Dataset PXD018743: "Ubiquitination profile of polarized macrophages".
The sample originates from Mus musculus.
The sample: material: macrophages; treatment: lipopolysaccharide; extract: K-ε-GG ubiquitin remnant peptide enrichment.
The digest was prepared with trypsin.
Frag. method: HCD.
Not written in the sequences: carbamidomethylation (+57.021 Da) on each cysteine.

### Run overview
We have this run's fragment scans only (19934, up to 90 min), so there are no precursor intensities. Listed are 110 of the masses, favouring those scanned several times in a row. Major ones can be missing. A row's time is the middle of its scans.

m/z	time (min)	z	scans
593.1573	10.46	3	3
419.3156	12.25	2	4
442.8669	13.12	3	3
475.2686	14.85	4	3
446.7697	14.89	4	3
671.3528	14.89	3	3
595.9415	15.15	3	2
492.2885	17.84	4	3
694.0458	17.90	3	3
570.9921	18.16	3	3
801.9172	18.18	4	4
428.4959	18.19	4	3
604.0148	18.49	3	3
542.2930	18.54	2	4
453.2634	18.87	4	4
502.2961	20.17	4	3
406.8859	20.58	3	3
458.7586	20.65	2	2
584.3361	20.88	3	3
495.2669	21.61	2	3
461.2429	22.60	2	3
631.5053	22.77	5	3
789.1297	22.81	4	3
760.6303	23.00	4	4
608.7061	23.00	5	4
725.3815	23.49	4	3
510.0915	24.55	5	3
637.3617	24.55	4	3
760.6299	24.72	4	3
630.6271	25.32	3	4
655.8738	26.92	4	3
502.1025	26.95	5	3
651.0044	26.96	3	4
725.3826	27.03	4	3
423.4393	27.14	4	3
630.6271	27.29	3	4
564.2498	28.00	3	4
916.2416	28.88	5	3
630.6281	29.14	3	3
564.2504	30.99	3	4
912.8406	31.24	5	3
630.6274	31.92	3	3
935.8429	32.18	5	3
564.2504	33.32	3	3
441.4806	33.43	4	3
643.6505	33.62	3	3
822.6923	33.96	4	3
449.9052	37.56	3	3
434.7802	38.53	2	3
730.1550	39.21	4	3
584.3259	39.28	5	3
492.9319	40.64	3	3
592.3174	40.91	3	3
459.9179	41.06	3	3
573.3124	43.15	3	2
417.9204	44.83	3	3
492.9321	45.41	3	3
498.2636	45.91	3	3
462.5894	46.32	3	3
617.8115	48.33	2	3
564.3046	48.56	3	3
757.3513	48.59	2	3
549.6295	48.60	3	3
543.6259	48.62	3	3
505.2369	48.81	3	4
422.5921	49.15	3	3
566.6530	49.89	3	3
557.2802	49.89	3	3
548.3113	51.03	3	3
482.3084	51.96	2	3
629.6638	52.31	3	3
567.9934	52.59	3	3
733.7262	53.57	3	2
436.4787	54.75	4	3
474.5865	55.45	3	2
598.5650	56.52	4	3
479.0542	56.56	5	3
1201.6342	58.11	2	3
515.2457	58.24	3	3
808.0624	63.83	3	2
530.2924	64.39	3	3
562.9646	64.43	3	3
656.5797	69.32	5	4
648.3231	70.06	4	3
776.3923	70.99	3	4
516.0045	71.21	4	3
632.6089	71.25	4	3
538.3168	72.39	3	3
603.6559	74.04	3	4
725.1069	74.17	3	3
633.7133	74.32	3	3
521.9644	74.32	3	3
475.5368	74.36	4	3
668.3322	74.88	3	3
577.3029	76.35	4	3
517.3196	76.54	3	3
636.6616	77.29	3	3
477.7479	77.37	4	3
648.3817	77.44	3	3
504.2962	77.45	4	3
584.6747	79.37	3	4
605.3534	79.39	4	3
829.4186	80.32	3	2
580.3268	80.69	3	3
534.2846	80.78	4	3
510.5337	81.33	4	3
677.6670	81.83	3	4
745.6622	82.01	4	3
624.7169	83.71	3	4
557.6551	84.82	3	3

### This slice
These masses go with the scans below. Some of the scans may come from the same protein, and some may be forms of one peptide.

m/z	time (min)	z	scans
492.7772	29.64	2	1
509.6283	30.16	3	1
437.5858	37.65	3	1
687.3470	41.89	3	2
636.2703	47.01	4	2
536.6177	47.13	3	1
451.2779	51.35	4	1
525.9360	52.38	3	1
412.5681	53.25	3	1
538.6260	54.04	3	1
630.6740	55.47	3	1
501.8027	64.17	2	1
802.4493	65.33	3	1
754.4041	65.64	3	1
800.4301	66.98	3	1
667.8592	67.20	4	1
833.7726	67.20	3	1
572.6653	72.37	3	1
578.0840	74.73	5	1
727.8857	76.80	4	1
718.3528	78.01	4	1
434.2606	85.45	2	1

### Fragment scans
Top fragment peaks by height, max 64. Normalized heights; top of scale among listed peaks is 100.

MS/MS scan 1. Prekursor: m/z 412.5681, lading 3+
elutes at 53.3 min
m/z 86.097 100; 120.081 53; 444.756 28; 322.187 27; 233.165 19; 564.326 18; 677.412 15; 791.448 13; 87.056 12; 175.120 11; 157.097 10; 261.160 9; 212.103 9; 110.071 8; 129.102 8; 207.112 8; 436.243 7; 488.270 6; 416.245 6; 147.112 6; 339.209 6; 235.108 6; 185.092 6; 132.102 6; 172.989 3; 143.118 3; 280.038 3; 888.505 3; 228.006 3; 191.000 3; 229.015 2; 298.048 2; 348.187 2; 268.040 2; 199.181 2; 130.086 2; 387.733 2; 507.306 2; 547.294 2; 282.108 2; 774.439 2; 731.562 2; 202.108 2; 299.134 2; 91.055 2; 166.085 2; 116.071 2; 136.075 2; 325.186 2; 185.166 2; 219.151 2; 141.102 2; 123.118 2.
Best hit: LFSPNIK[GG]FR
Match confidence: 99%
Peak annotations: 86.097 L/I immonium; 87.056 N immonium; 120.081 F immonium; 157.097 internal-SP-CO; 175.120 y1; 185.092 internal-SP; 207.112 internal-FS-CO; 212.103 internal-PN; 233.165 a2; 235.108 internal-FS; 261.160 b2; 299.134 internal-SPN; 322.187 y2; 325.186 internal-PNI; 339.209 y4^2+; 348.187 b3; 436.243 y6-NH3^2+; 444.756 y6^2+; 488.270 y7^2+; 547.294 y3-NH3; 564.326 y3; 677.412 y4; 774.439 y5-NH3; 791.448 y5; 888.505 y6

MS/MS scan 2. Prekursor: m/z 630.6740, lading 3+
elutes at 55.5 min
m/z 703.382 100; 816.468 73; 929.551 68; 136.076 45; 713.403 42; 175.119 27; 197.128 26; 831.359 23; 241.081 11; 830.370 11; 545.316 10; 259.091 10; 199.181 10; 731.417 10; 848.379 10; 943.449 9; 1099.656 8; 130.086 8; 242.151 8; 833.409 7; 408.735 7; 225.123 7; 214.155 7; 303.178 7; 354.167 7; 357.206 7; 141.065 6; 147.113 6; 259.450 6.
Best hit: QLEEYQGILLASK[GG]QR
Match confidence: 99%
Peak annotations: 136.076 Y immonium; 175.119 y1; 214.155 a2; 225.123 b2-NH3; 241.081 internal-EE-H2O; 242.151 b2; 259.091 internal-EE; 303.178 y2; 354.167 b3-NH3; 408.735 y6^2+; 545.316 y3; 703.382 y5; 816.468 y6; 830.370 b7-H2O; 831.359 b7-NH3; 848.379 b7; 929.551 y7; 943.449 b8-H2O; 1099.656 y9

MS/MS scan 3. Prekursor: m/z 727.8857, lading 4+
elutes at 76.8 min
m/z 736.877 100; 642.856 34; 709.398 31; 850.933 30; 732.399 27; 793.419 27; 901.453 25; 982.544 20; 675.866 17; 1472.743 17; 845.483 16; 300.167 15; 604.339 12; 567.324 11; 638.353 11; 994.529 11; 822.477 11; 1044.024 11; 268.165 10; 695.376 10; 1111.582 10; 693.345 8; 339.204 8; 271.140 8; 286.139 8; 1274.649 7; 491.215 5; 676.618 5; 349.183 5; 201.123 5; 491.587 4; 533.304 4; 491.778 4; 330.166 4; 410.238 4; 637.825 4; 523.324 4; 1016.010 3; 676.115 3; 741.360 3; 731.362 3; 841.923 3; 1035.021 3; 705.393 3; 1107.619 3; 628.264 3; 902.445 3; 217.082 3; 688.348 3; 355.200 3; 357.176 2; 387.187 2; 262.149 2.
Best hit: GK[GG]PAVAALGDLTDLPTYEHIQAALSSR
Match confidence: 99%
Peak annotations: 201.123 internal-LS; 217.082 internal-TD; 262.149 y2; 268.165 internal-PAV; 271.140 internal-QAA; 286.139 internal-LGD; 300.167 b2; 330.166 internal-DLT; 339.204 internal-PAVA; 349.183 y3; 355.200 b7^2+; 357.176 internal-ALGD; 387.187 internal-GDLT; 410.238 internal-PAVAA; 491.215 internal-PTYE; 491.587 y13^3+; 491.778 y9^2+; 523.324 internal-PAVAAL; 533.304 y5; 567.324 b5; 604.339 y6; 637.825 y11^2+; 638.353 b6; 688.348 y12^2+; 709.398 b7; 732.399 y7; 736.877 y13^2+; 741.360 internal-PTYEHI; 793.419 y14^2+; 822.477 b8; 841.923 y15-H2O^2+; 845.483 y8; 850.933 y15^2+; 901.453 y16^2+; 982.544 y9; 994.529 b10; 1035.021 y19-H2O^2+; 1044.024 y19^2+; 1107.619 b11; 1111.582 y10; 1274.649 y11; 1472.743 y13

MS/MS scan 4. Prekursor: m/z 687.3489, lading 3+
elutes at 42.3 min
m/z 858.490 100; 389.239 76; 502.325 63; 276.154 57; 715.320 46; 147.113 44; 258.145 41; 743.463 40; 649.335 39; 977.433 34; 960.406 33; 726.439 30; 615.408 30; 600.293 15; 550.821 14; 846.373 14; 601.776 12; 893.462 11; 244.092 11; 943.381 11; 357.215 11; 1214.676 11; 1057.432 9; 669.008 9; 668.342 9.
Best hit: KVENEDMNK[GG]DQILLEK
Match confidence: 99%
Peak annotations: 147.113 y1; 244.092 internal-EN; 258.145 y2-H2O; 276.154 y2; 357.215 b3; 389.239 y3; 502.325 y4; 550.821 y8^2+; 600.293 b5; 601.776 b9^2+; 615.408 y5; 715.320 b6; 726.439 y6-NH3; 743.463 y6; 846.373 b7; 858.490 y7; 943.381 b8-NH3; 960.406 b8; 1214.676 y9

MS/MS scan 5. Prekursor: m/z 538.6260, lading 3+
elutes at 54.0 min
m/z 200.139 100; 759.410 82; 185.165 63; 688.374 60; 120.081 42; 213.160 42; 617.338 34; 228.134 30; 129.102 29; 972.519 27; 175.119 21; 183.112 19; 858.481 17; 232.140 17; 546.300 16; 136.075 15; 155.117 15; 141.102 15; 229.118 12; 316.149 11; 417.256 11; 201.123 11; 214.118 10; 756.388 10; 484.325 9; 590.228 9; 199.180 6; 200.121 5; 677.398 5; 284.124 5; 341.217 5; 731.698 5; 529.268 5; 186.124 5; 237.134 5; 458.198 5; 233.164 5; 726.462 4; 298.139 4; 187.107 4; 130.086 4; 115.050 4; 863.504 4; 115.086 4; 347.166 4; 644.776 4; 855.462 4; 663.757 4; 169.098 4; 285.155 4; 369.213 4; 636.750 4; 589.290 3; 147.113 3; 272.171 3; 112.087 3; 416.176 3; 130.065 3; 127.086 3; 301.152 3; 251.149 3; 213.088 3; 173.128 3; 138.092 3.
Best hit: NILDSVNVAAAEK[GG]R
Match confidence: 99%
Peak annotations: 112.087 R-NH3 immonium; 169.098 internal-SV-H2O; 175.119 y1; 186.124 internal-VN-CO; 187.107 internal-SV; 200.139 a2; 201.123 internal-LD-CO; 214.118 internal-VN; 228.134 b2; 229.118 internal-LD; 285.155 internal-NVA; 298.139 internal-LDS-H2O; 301.152 internal-SVN; 316.149 internal-LDS; 341.217 b3; 416.176 internal-DSVN; 417.256 y2; 529.268 y3-NH3; 546.300 y3; 617.338 y4; 688.374 y5; 756.388 b7; 759.410 y6; 855.462 b8; 858.481 y7; 972.519 y8

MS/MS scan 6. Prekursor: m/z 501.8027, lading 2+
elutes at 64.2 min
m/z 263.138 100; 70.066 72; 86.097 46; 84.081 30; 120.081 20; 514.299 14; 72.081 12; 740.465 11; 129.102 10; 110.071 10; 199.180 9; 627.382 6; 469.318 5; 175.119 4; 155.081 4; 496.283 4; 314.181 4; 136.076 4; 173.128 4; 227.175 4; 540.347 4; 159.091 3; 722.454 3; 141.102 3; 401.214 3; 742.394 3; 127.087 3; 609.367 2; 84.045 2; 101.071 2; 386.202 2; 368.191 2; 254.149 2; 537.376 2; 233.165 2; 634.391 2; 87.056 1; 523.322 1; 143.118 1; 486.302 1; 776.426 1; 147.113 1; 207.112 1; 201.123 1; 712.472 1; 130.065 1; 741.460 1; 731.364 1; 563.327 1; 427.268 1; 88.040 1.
Best hit: LLK[GG]ASIPF
Match confidence: 98%
Peak annotations: 70.066 P immonium; 86.097 L/I immonium; 120.081 F immonium; 173.128 internal-SI-CO; 199.180 a2; 201.123 internal-SI; 227.175 b2; 263.138 y2; 314.181 internal-K[GG]A; 401.214 internal-K[GG]AS; 427.268 internal-LK[GG]A; 514.299 internal-LK[GG]AS; 523.322 b4-NH3; 540.347 b4; 609.367 b5-H2O; 627.382 b5; 712.472 a6; 722.454 b6-H2O; 740.465 b6; 776.426 y6

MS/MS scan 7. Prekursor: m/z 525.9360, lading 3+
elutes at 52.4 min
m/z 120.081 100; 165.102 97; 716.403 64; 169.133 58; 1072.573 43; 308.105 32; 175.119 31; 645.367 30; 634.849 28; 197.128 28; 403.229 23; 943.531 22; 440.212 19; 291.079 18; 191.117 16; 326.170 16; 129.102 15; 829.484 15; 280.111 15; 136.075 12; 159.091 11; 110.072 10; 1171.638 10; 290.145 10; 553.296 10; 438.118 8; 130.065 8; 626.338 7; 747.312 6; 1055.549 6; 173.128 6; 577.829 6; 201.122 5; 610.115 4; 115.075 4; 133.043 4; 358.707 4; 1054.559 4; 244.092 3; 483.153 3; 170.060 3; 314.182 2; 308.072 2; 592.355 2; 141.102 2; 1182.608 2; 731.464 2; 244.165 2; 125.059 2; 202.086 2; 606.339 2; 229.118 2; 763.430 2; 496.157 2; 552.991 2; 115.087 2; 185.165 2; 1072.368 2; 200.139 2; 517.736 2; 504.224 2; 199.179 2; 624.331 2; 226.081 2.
Best hit: FCPVENIAK[GG]IDR
Match confidence: 99%
Peak annotations: 120.081 F immonium; 133.043 C(cam) immonium; 169.133 internal-PV-CO; 175.119 y1; 197.128 internal-PV; 201.122 internal-VE-CO; 226.081 internal-EN-H2O; 229.118 internal-VE; 244.092 internal-EN; 280.111 a2; 290.145 y2; 308.105 b2; 314.182 y4-H2O^2+; 326.170 internal-PVE; 358.707 y5^2+; 403.229 y3; 440.212 internal-PVEN; 504.224 b4; 553.296 internal-PVENI; 624.331 internal-PVENIA; 626.338 y10-NH3^2+; 634.849 y10^2+; 645.367 y4; 716.403 y5; 747.312 b6; 829.484 y6; 943.531 y7; 1054.559 y8-H2O; 1055.549 y8-NH3; 1072.573 y8; 1171.638 y9

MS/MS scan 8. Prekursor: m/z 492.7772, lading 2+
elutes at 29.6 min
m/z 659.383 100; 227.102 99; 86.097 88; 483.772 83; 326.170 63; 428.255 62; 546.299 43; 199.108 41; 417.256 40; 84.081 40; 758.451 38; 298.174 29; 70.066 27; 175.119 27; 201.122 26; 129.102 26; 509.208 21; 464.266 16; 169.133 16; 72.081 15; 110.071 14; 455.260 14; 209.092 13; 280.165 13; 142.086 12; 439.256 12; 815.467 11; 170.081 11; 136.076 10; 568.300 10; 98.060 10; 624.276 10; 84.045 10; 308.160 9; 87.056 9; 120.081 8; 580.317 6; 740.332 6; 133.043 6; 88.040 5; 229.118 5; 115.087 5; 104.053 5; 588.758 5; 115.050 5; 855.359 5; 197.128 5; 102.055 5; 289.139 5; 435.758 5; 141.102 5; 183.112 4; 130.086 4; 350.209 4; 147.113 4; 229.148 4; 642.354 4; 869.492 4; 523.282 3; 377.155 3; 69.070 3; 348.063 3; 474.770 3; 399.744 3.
Best hit: EPVLQDKR
Match confidence: 75%
Peak annotations: 70.066 P immonium; 72.081 V immonium; 84.045 E-H2O immonium; 84.081 K-NH3 immonium; 86.097 L/I immonium; 88.040 D immonium; 102.055 a1; 169.133 internal-PV-CO; 175.119 y1; 197.128 internal-PV; 199.108 a2; 209.092 b2-H2O; 227.102 b2; 298.174 a3; 308.160 b3-H2O; 326.170 b3; 428.255 y7^2+; 439.256 b4; 483.772 p-H2O^2+; 546.299 y4; 642.354 y5-NH3; 659.383 y5; 758.451 y6

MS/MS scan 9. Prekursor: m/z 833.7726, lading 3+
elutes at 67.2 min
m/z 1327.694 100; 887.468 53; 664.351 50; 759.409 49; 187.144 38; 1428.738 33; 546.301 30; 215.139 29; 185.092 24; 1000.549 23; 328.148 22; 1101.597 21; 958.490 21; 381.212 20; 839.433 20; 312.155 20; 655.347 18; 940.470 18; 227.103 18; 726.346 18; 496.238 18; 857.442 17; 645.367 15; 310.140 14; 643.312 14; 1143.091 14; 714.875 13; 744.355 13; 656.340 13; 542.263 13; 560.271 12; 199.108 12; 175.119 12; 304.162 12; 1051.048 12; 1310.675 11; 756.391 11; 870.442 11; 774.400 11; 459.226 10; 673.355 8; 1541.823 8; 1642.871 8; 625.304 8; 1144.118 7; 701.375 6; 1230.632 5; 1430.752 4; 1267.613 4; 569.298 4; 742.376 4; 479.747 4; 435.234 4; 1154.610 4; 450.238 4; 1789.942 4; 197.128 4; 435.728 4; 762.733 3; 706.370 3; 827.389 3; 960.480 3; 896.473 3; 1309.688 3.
Best hit: LTPSPVDFTITPETLQNVK[GG]ER
Match confidence: 99%
Peak annotations: 175.119 y1; 185.092 internal-PS; 187.144 a2; 197.128 b2-H2O; 199.108 internal-TP; 215.139 b2; 227.103 internal-PE; 304.162 y2; 310.140 internal-TPE-H2O; 312.155 internal-PVD; 328.148 internal-TPE; 381.212 b4-H2O; 435.234 y6-H2O^2+; 435.728 y6-NH3^2+; 459.226 internal-PVDF; 496.238 internal-PSPVD; 546.301 y3; 560.271 internal-PVDFT; 643.312 internal-PSPVDF; 645.367 y4; 655.347 y10-H2O^2+; 664.351 y10^2+; 673.355 internal-PVDFTI; 706.370 y11-NH3^2+; 714.875 y11^2+; 742.376 y5-NH3; 759.409 y5; 839.433 b8-H2O; 857.442 b8; 870.442 y6-NH3; 887.468 y6; 940.470 b9-H2O; 958.490 b9; 1000.549 y7; 1051.048 y17^2+; 1101.597 y8; 1143.091 y19^2+; 1154.610 b11-H2O; 1230.632 y9; 1309.688 y10-H2O; 1310.675 y10-NH3; 1327.694 y10; 1428.738 y11; 1541.823 y12; 1642.871 y13; 1789.942 y14

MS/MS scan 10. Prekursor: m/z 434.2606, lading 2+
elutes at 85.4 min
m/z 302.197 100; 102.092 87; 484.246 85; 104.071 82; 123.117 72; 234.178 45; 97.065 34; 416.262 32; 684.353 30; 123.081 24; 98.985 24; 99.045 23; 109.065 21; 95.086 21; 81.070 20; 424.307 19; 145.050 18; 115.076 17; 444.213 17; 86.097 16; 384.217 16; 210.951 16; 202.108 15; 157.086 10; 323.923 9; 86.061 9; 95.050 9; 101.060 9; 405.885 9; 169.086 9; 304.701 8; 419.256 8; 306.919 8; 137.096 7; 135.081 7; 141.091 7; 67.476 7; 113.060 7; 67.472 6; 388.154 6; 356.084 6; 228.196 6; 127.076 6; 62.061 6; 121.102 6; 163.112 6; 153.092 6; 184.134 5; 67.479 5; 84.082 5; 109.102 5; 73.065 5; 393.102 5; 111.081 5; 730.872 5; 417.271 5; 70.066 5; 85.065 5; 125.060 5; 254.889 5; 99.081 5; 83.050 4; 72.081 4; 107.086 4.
Best hit: no reliable match

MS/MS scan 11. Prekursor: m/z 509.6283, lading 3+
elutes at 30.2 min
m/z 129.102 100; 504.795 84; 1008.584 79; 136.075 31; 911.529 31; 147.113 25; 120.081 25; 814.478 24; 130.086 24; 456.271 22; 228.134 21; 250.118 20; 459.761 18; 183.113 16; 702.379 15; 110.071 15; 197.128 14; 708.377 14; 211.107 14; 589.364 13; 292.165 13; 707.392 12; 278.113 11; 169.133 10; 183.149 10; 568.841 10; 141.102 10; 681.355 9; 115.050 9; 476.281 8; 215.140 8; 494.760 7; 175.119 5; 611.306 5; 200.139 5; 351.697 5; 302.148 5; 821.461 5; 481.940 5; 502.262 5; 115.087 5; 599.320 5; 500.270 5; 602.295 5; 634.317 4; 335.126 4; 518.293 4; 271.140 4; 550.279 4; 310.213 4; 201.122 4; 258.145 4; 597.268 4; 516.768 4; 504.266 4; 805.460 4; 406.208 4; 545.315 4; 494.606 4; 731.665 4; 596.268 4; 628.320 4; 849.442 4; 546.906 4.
Best hit: LNYKPPPQK[GG]SLK
Match confidence: 99%
Peak annotations: 129.102 y1-H2O; 130.086 y1-NH3; 136.075 Y immonium; 147.113 y1; 183.113 internal-SL-H2O; 200.139 a2; 201.122 internal-SL; 211.107 b2-NH3; 228.134 b2; 250.118 internal-NY-CO; 278.113 internal-NY; 292.165 internal-YK; 406.208 internal-NYK; 456.271 y7^2+; 502.262 b4-NH3; 504.795 y8^2+; 568.841 y9^2+; 589.364 y4; 599.320 b5-NH3; 707.392 y11^2+; 814.478 y6; 911.529 y7; 1008.584 y8

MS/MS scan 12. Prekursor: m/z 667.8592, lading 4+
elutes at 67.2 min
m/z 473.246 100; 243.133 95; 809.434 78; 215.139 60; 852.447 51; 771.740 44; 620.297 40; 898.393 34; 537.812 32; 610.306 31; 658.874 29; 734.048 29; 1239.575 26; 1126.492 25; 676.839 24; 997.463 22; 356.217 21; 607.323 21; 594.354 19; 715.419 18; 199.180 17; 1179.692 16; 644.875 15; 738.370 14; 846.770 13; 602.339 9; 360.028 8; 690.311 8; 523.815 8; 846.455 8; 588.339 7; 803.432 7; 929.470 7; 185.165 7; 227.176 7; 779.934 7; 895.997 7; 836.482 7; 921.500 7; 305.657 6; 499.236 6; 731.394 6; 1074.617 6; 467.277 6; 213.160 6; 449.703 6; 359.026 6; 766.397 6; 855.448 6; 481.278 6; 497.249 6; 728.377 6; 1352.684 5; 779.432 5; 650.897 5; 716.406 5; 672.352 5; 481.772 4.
Best hit: IEILWRPLTGHLLEVCQHPNSR
Match confidence: 99%
Peak annotations: 199.180 internal-IL-CO; 215.139 a2; 227.176 internal-IL; 243.133 b2; 305.657 y5^2+; 356.217 b3; 449.703 y7^2+; 473.246 y4; 497.249 y12^3+; 499.236 y8^2+; 607.323 y20^4+; 610.306 y5; 620.297 y10^2+; 658.874 b11^2+; 676.839 y11^2+; 715.419 b12^2+; 734.048 y18^3+; 738.370 y6; 771.740 y19^3+; 809.434 y20^3+; 836.482 b14^2+; 852.447 y21^3+; 898.393 y7; 929.470 y16^2+; 997.463 y8; 1126.492 y9; 1179.692 b10; 1239.575 y10; 1352.684 y11

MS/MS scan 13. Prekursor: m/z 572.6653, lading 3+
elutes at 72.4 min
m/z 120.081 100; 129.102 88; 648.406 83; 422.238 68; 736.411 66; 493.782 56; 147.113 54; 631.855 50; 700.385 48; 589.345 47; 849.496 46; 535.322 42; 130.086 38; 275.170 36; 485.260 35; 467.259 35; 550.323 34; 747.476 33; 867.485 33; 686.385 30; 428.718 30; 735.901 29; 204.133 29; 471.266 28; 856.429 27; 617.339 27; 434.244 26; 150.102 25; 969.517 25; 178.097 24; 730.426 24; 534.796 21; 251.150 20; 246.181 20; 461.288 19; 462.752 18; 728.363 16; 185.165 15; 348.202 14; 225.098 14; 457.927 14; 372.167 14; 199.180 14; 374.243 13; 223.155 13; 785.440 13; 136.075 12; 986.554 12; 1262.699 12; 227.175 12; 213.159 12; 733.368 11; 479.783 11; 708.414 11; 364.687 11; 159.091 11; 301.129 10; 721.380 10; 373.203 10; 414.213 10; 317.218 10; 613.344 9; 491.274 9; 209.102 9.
Best hit: FKSHIDQLVLIFAGK
Match confidence: 99%
Peak annotations: 120.081 F immonium; 129.102 y1-H2O; 130.086 y1-NH3; 147.113 y1; 204.133 y2; 275.170 y3; 364.687 b6^2+; 374.243 y7^2+; 422.238 y4; 428.718 b7^2+; 485.260 b8^2+; 534.796 b9^2+; 535.322 y5; 613.344 b5; 648.406 y6; 728.363 b6; 747.476 y7; 785.440 b14^2+; 856.429 b7; 969.517 b8

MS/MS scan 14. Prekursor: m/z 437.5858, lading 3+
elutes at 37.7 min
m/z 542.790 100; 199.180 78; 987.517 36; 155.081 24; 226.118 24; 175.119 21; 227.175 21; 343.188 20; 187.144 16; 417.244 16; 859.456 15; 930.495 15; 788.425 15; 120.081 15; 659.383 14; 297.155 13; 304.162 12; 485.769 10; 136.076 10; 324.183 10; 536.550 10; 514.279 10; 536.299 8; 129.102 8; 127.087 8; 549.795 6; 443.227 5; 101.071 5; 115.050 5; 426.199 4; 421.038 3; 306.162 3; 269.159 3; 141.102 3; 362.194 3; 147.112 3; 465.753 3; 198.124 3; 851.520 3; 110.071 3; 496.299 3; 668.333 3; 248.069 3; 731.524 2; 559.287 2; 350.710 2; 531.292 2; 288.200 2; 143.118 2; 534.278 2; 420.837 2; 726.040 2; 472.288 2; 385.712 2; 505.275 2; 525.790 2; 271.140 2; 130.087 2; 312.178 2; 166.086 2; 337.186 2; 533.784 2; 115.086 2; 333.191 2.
Best hit: IIPGAAEK[GG]IER
Match confidence: 99%
Peak annotations: 127.087 internal-PG-CO; 155.081 internal-PG; 175.119 y1; 199.180 a2; 226.118 internal-PGA; 227.175 b2; 297.155 internal-PGAA; 304.162 y2; 362.194 y9^3+; 385.712 y5-H2O^2+; 417.244 y3; 426.199 internal-PGAAE; 443.227 internal-AEK[GG]; 465.753 y7^2+; 533.784 y9-H2O^2+; 534.278 y9-NH3^2+; 542.790 y9^2+; 659.383 y4; 668.333 internal-PGAAEK[GG]; 788.425 y5; 859.456 y6; 930.495 y7; 987.517 y8

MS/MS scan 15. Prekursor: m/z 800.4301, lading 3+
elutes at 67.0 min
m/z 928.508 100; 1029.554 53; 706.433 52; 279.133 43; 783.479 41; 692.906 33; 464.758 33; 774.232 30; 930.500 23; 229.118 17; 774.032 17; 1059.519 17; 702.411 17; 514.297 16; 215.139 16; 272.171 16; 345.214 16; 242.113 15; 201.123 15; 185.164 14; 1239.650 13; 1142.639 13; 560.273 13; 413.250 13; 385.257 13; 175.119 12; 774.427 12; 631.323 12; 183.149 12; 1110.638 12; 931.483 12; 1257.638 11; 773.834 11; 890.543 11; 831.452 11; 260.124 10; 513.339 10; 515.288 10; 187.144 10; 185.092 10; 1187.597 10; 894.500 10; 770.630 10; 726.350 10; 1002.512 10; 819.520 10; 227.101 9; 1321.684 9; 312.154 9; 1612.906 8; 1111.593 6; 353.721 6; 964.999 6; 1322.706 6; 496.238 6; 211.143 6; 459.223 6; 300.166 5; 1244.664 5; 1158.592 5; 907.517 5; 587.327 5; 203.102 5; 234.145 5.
Best hit: GK[GG]LTPSPVDFTITPETLQNVK
Match confidence: 90%
Peak annotations: 272.171 a2; 300.166 b2; 312.154 internal-PVD; 385.257 a3; 413.250 b3; 459.223 internal-PVDF; 464.758 y8^2+; 496.238 internal-PSPVD; 514.297 b4; 560.273 internal-PVDFT; 702.411 y6; 831.452 y7; 894.500 b8; 928.508 y8; 1029.554 y9; 1142.639 y10; 1257.638 b11
Looks chimeric with: TTGIVM[Oxidation]DSGDGVTHTVPIYEGYALPHAILR/4 at m/z 800.65, with 175.119 y1; 203.102 b2; 260.124 b3; 706.433 y6; 819.520 y7; 1110.638 y10

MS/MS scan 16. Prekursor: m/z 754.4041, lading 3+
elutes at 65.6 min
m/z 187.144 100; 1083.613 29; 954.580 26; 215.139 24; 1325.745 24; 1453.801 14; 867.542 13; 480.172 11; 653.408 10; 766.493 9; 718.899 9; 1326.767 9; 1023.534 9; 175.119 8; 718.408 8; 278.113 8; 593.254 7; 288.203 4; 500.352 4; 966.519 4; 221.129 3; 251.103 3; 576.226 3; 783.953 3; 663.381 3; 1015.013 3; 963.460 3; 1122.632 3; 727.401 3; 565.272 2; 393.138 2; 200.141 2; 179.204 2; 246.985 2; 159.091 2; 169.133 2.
Best hit: no reliable match

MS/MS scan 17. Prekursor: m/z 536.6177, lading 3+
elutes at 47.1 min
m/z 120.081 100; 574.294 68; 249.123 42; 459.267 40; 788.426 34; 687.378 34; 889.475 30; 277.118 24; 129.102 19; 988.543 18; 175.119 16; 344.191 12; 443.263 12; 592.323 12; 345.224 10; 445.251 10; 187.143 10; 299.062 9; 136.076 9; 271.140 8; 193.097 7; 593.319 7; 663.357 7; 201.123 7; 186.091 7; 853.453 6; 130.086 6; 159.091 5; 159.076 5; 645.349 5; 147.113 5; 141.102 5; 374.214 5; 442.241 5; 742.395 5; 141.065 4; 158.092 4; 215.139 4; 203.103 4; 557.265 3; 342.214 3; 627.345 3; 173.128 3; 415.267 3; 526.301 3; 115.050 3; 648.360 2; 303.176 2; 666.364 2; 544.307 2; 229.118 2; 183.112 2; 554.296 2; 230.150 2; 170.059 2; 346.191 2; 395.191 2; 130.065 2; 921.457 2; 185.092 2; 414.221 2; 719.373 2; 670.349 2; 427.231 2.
Best hit: FETK[GG]VTTLDNGLR
Match confidence: 99%
Peak annotations: 120.081 F immonium; 158.092 y1-NH3; 173.128 internal-VT-CO; 175.119 y1; 183.112 internal-VT-H2O; 185.092 internal-TT-H2O; 187.143 internal-TL-CO; 201.123 internal-VT; 203.103 internal-TT; 215.139 internal-TL; 229.118 internal-LD; 249.123 a2; 277.118 b2; 342.214 internal-K[GG]V; 344.191 y6^2+; 345.224 y3; 442.241 y4-NH3; 443.263 internal-TK[GG]V; 459.267 y4; 544.307 internal-TK[GG]VT; 557.265 y5-NH3; 574.294 y5; 666.364 y11^2+; 670.349 y6-NH3; 687.378 y6; 719.373 b5; 788.426 y7; 889.475 y8; 988.543 y9

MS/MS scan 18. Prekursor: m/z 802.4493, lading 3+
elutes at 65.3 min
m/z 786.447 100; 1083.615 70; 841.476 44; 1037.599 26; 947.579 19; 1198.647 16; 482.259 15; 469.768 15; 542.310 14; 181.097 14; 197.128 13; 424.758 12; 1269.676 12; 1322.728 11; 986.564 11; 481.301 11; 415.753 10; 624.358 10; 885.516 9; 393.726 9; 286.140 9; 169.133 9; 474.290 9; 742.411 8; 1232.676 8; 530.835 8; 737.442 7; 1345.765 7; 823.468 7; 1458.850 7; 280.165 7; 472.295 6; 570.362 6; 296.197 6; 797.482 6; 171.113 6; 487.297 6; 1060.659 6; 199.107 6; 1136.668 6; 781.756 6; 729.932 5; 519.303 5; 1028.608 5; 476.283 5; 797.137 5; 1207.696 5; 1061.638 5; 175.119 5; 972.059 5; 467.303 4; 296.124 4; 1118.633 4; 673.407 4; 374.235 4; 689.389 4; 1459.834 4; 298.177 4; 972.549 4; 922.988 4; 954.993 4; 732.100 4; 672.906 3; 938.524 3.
Best hit: K[GG]TLLGDVPVVADPTVPNVTVTR
Match confidence: 99%
Peak annotations: 169.133 internal-VP-CO; 171.113 internal-LG; 175.119 y1; 181.097 internal-PT-H2O; 197.128 internal-VP; 199.107 internal-PT; 280.165 internal-PTV-H2O; 286.140 internal-LGD; 296.197 internal-VPV; 298.177 internal-PTV; 393.726 y7^2+; 469.768 b8^2+; 476.283 y4; 482.259 internal-PVVAD; 519.303 b9^2+; 542.310 y10^2+; 570.362 b4; 689.389 y6; 742.411 b6; 786.447 y7; 823.468 b7-H2O; 841.476 b7; 885.516 y8; 938.524 b8; 986.564 y9; 1037.599 b9; 1083.615 y10; 1136.668 b10; 1198.647 y11; 1207.696 b11; 1269.676 y12; 1322.728 b12
Looks chimeric with: RLVHLQTLVLNGNPLLHAQLR/3 at m/z 802.48, with 487.297 y4; 624.358 y5; 737.442 y6; 947.579 y8; 1060.659 b9; 1345.765 y12; 1458.850 b13

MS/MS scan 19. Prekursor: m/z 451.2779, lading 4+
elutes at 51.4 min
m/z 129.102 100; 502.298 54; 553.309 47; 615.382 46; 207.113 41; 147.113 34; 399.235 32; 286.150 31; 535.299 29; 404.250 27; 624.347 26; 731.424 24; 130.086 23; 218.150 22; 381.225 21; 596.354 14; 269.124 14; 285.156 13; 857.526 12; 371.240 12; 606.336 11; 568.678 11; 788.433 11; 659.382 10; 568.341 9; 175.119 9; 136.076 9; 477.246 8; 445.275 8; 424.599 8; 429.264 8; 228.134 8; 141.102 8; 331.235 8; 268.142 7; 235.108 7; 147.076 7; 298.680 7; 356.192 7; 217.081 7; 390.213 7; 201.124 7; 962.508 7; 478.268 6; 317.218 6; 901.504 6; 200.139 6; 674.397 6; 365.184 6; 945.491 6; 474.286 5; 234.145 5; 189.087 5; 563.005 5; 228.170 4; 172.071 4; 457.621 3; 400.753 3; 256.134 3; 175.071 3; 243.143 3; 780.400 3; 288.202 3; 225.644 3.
Best hit: VKINFKVNKDIVSGLK
Match confidence: 90%
Peak annotations: 129.102 y1-H2O; 130.086 y1-NH3; 147.113 y1; 228.170 b2; 317.218 y3; 404.250 y4; 568.341 y15^3+; 568.678 y15^3+ 13C; 674.397 y12^2+; 731.424 y7

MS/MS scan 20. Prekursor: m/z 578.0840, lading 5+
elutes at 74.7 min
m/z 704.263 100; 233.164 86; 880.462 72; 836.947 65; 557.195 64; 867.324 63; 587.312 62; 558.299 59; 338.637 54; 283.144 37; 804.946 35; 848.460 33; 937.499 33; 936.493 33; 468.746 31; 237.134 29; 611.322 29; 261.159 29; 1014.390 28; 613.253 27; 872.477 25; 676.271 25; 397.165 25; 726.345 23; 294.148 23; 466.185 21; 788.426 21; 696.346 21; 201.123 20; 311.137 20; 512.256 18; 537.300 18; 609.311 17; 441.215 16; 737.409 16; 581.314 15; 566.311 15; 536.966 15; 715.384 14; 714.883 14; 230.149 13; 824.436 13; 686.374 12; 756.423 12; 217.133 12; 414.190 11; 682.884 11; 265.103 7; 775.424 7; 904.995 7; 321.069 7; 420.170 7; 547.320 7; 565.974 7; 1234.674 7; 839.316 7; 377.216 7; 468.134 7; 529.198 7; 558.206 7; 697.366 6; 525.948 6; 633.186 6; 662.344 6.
Best hit: VHCCFYFISPFGHGLKPLDVAFM[Oxidation]K
Match confidence: 99%
Peak annotations: 201.123 internal-IS; 230.149 y2-CH4SO; 233.164 internal-FI-CO; 237.134 b2; 261.159 internal-FI; 283.144 internal-FY-CO; 294.148 y2; 311.137 internal-FY; 321.069 internal-CC; 377.216 y3-CH4SO; 397.165 b3; 441.215 y3; 468.134 internal-CCF; 468.746 y8^2+; 512.256 y4; 525.948 y14^3+; 529.198 a4; 547.320 y5-CH4SO; 557.195 b4; 558.299 y15^3+; 587.312 y16^3+; 609.311 internal-PFGHGL; 611.322 y5; 676.271 a5; 682.884 y13-CH4SO^2+; 686.374 y12^2+; 704.263 b5; 714.883 y13^2+; 715.384 y13^2+ 13C; 726.345 y6; 756.423 y14-CH4SO^2+; 788.426 y14^2+; 804.946 y15-CH4SO^2+; 836.947 y15^2+; 848.460 y16-CH4SO^2+; 867.324 b6; 880.462 y16^2+; 936.493 y8; 937.499 y8 13C; 1014.390 b7; 1234.674 y11

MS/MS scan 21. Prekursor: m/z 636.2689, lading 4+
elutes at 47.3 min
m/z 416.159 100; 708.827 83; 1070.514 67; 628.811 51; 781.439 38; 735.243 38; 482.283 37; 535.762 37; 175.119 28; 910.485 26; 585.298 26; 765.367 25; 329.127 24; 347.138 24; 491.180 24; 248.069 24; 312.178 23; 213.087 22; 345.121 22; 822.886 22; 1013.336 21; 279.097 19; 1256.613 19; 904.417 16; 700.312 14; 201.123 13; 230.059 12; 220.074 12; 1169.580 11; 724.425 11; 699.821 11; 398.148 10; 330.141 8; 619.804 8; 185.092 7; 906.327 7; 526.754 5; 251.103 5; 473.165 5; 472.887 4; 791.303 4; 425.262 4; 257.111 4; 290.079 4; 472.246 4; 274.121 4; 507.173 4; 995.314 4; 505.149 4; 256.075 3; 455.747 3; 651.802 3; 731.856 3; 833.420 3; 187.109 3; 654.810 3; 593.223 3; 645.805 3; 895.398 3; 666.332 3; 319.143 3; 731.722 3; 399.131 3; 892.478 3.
Best hit: not identified

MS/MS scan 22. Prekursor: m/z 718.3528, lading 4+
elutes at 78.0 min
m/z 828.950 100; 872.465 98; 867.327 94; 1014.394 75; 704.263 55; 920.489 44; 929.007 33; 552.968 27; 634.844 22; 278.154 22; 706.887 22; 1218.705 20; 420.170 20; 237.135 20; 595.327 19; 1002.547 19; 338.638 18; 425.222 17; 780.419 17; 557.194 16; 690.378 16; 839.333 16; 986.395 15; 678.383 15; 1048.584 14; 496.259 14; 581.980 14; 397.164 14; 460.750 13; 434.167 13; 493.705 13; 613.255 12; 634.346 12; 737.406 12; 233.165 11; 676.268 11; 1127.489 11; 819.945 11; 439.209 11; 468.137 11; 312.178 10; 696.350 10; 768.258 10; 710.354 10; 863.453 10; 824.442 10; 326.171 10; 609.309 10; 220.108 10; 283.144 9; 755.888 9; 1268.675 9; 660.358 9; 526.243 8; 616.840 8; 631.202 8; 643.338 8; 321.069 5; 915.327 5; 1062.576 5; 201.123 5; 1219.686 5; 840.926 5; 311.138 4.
Compared with scan 20, the neutral mass is about 16.00 Da lighter. The peaks in common include that scan's b2, b3, b4, b5, b6 and b7. Moved by the same mass: that scan's y2 to 278.154, y3 to 425.222, y4 to 496.259, y5 to 595.327, y6 to 710.354.
Best hit: VHCCFYFISPFGHGLKPLDVAFMK
Match confidence: 99%
Peak annotations: 201.123 internal-IS; 237.135 b2; 278.154 y2; 283.144 internal-FY-CO; 311.138 internal-FY; 321.069 internal-CC; 326.171 internal-PLD; 397.164 b3; 425.222 y3; 434.167 b6^2+; 439.209 internal-PFGH; 460.750 y8^2+; 468.137 internal-CCF; 496.259 y4; 552.968 y15^3+; 557.194 b4; 581.980 y16^3+; 595.327 y5; 609.309 internal-PFGHGL; 631.202 internal-CCFY; 676.268 a5; 678.383 y12^2+; 704.263 b5; 706.887 y13^2+; 710.354 y6; 780.419 y14^2+; 819.945 y15-H2O^2+; 828.950 y15^2+; 839.333 a6; 863.453 y16-H2O^2+; 867.327 b6; 872.465 y16^2+; 920.489 y8; 929.007 y17^2+; 986.395 a7; 1002.547 y18^2+; 1014.394 b7; 1048.584 y9; 1127.489 b8

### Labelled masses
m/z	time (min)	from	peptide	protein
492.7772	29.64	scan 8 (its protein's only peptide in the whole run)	EPVLQDKR (uncertain)	Dcaf1, if the peptide is right (rests on one peptide)
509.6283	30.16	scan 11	LNYKPPPQK[GG]SLK	Arhgdib
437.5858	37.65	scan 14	IIPGAAEK[GG]IER	Septin2
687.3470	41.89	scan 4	KVENEDMNK[GG]DQILLEK	Septin2
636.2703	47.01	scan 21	no label	-
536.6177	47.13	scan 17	FETK[GG]VTTLDNGLR	Pmpca
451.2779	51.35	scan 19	VKINFKVNKDIVSGLK	Arhgdib
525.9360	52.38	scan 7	FCPVENIAK[GG]IDR	Pmpca
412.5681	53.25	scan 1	LFSPNIK[GG]FR	Mon2 (or a close relative)
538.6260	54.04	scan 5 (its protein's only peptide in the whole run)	NILDSVNVAAAEK[GG]R	Mfn1 (rests on one peptide)
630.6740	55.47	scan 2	QLEEYQGILLASK[GG]QR	Ssh2
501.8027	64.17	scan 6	LLK[GG]ASIPF	Septin2
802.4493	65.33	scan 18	K[GG]TLLGDVPVVADPTVPNVTVTR	Arhgdib
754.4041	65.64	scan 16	no label	-
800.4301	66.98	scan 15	GK[GG]LTPSPVDFTITPETLQNVK	Vps26c
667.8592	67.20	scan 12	IEILWRPLTGHLLEVCQHPNSR	Mon2 (or a close relative)
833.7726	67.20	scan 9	LTPSPVDFTITPETLQNVK[GG]ER	Vps26c
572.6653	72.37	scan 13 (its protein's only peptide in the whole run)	FKSHIDQLVLIFAGK	Ubqln1 (rests on one peptide)
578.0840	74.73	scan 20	VHCCFYFISPFGHGLKPLDVAFM[Oxidation]K	Septin2
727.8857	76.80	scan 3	GK[GG]PAVAALGDLTDLPTYEHIQAALSSR	Pmpca
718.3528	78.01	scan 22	VHCCFYFISPFGHGLKPLDVAFMK	Septin2
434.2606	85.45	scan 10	no label	-

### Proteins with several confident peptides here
- Scans 1 and 12: 2 peptides of Isoform 2 of Protein MON2 homolog (Mon2, Q80TL7-2). These scans cover residues 281-289 and 806-827 of its 1708 residues. Each could also come from a close relative.
- Scans 3, 7 and 17: 3 peptides of Mitochondrial-processing peptidase subunit alpha (Pmpca, Q9DC61). These scans cover residues 64-76, 223-234 and 486-512 of its 524 residues.
- Scans 4, 6, 14, 20 and 22: 4 peptides of Septin-2 (Septin2, P42208). These scans cover residues 67-77, 146-169, 230-237 and 310-325 of its 361 residues.
- Scans 9 and 15: 2 peptides of Vacuolar protein sorting-associated protein 26C (Vps26c, O35075). These scans cover residues 148-170 of its 297 residues.
- Scans 11, 18 and 19: 3 peptides of Rho GDP-dissociation inhibitor 2 (Arhgdib, Q61599). These scans cover residues 21-32, 49-70 and 108-123 of its 200 residues.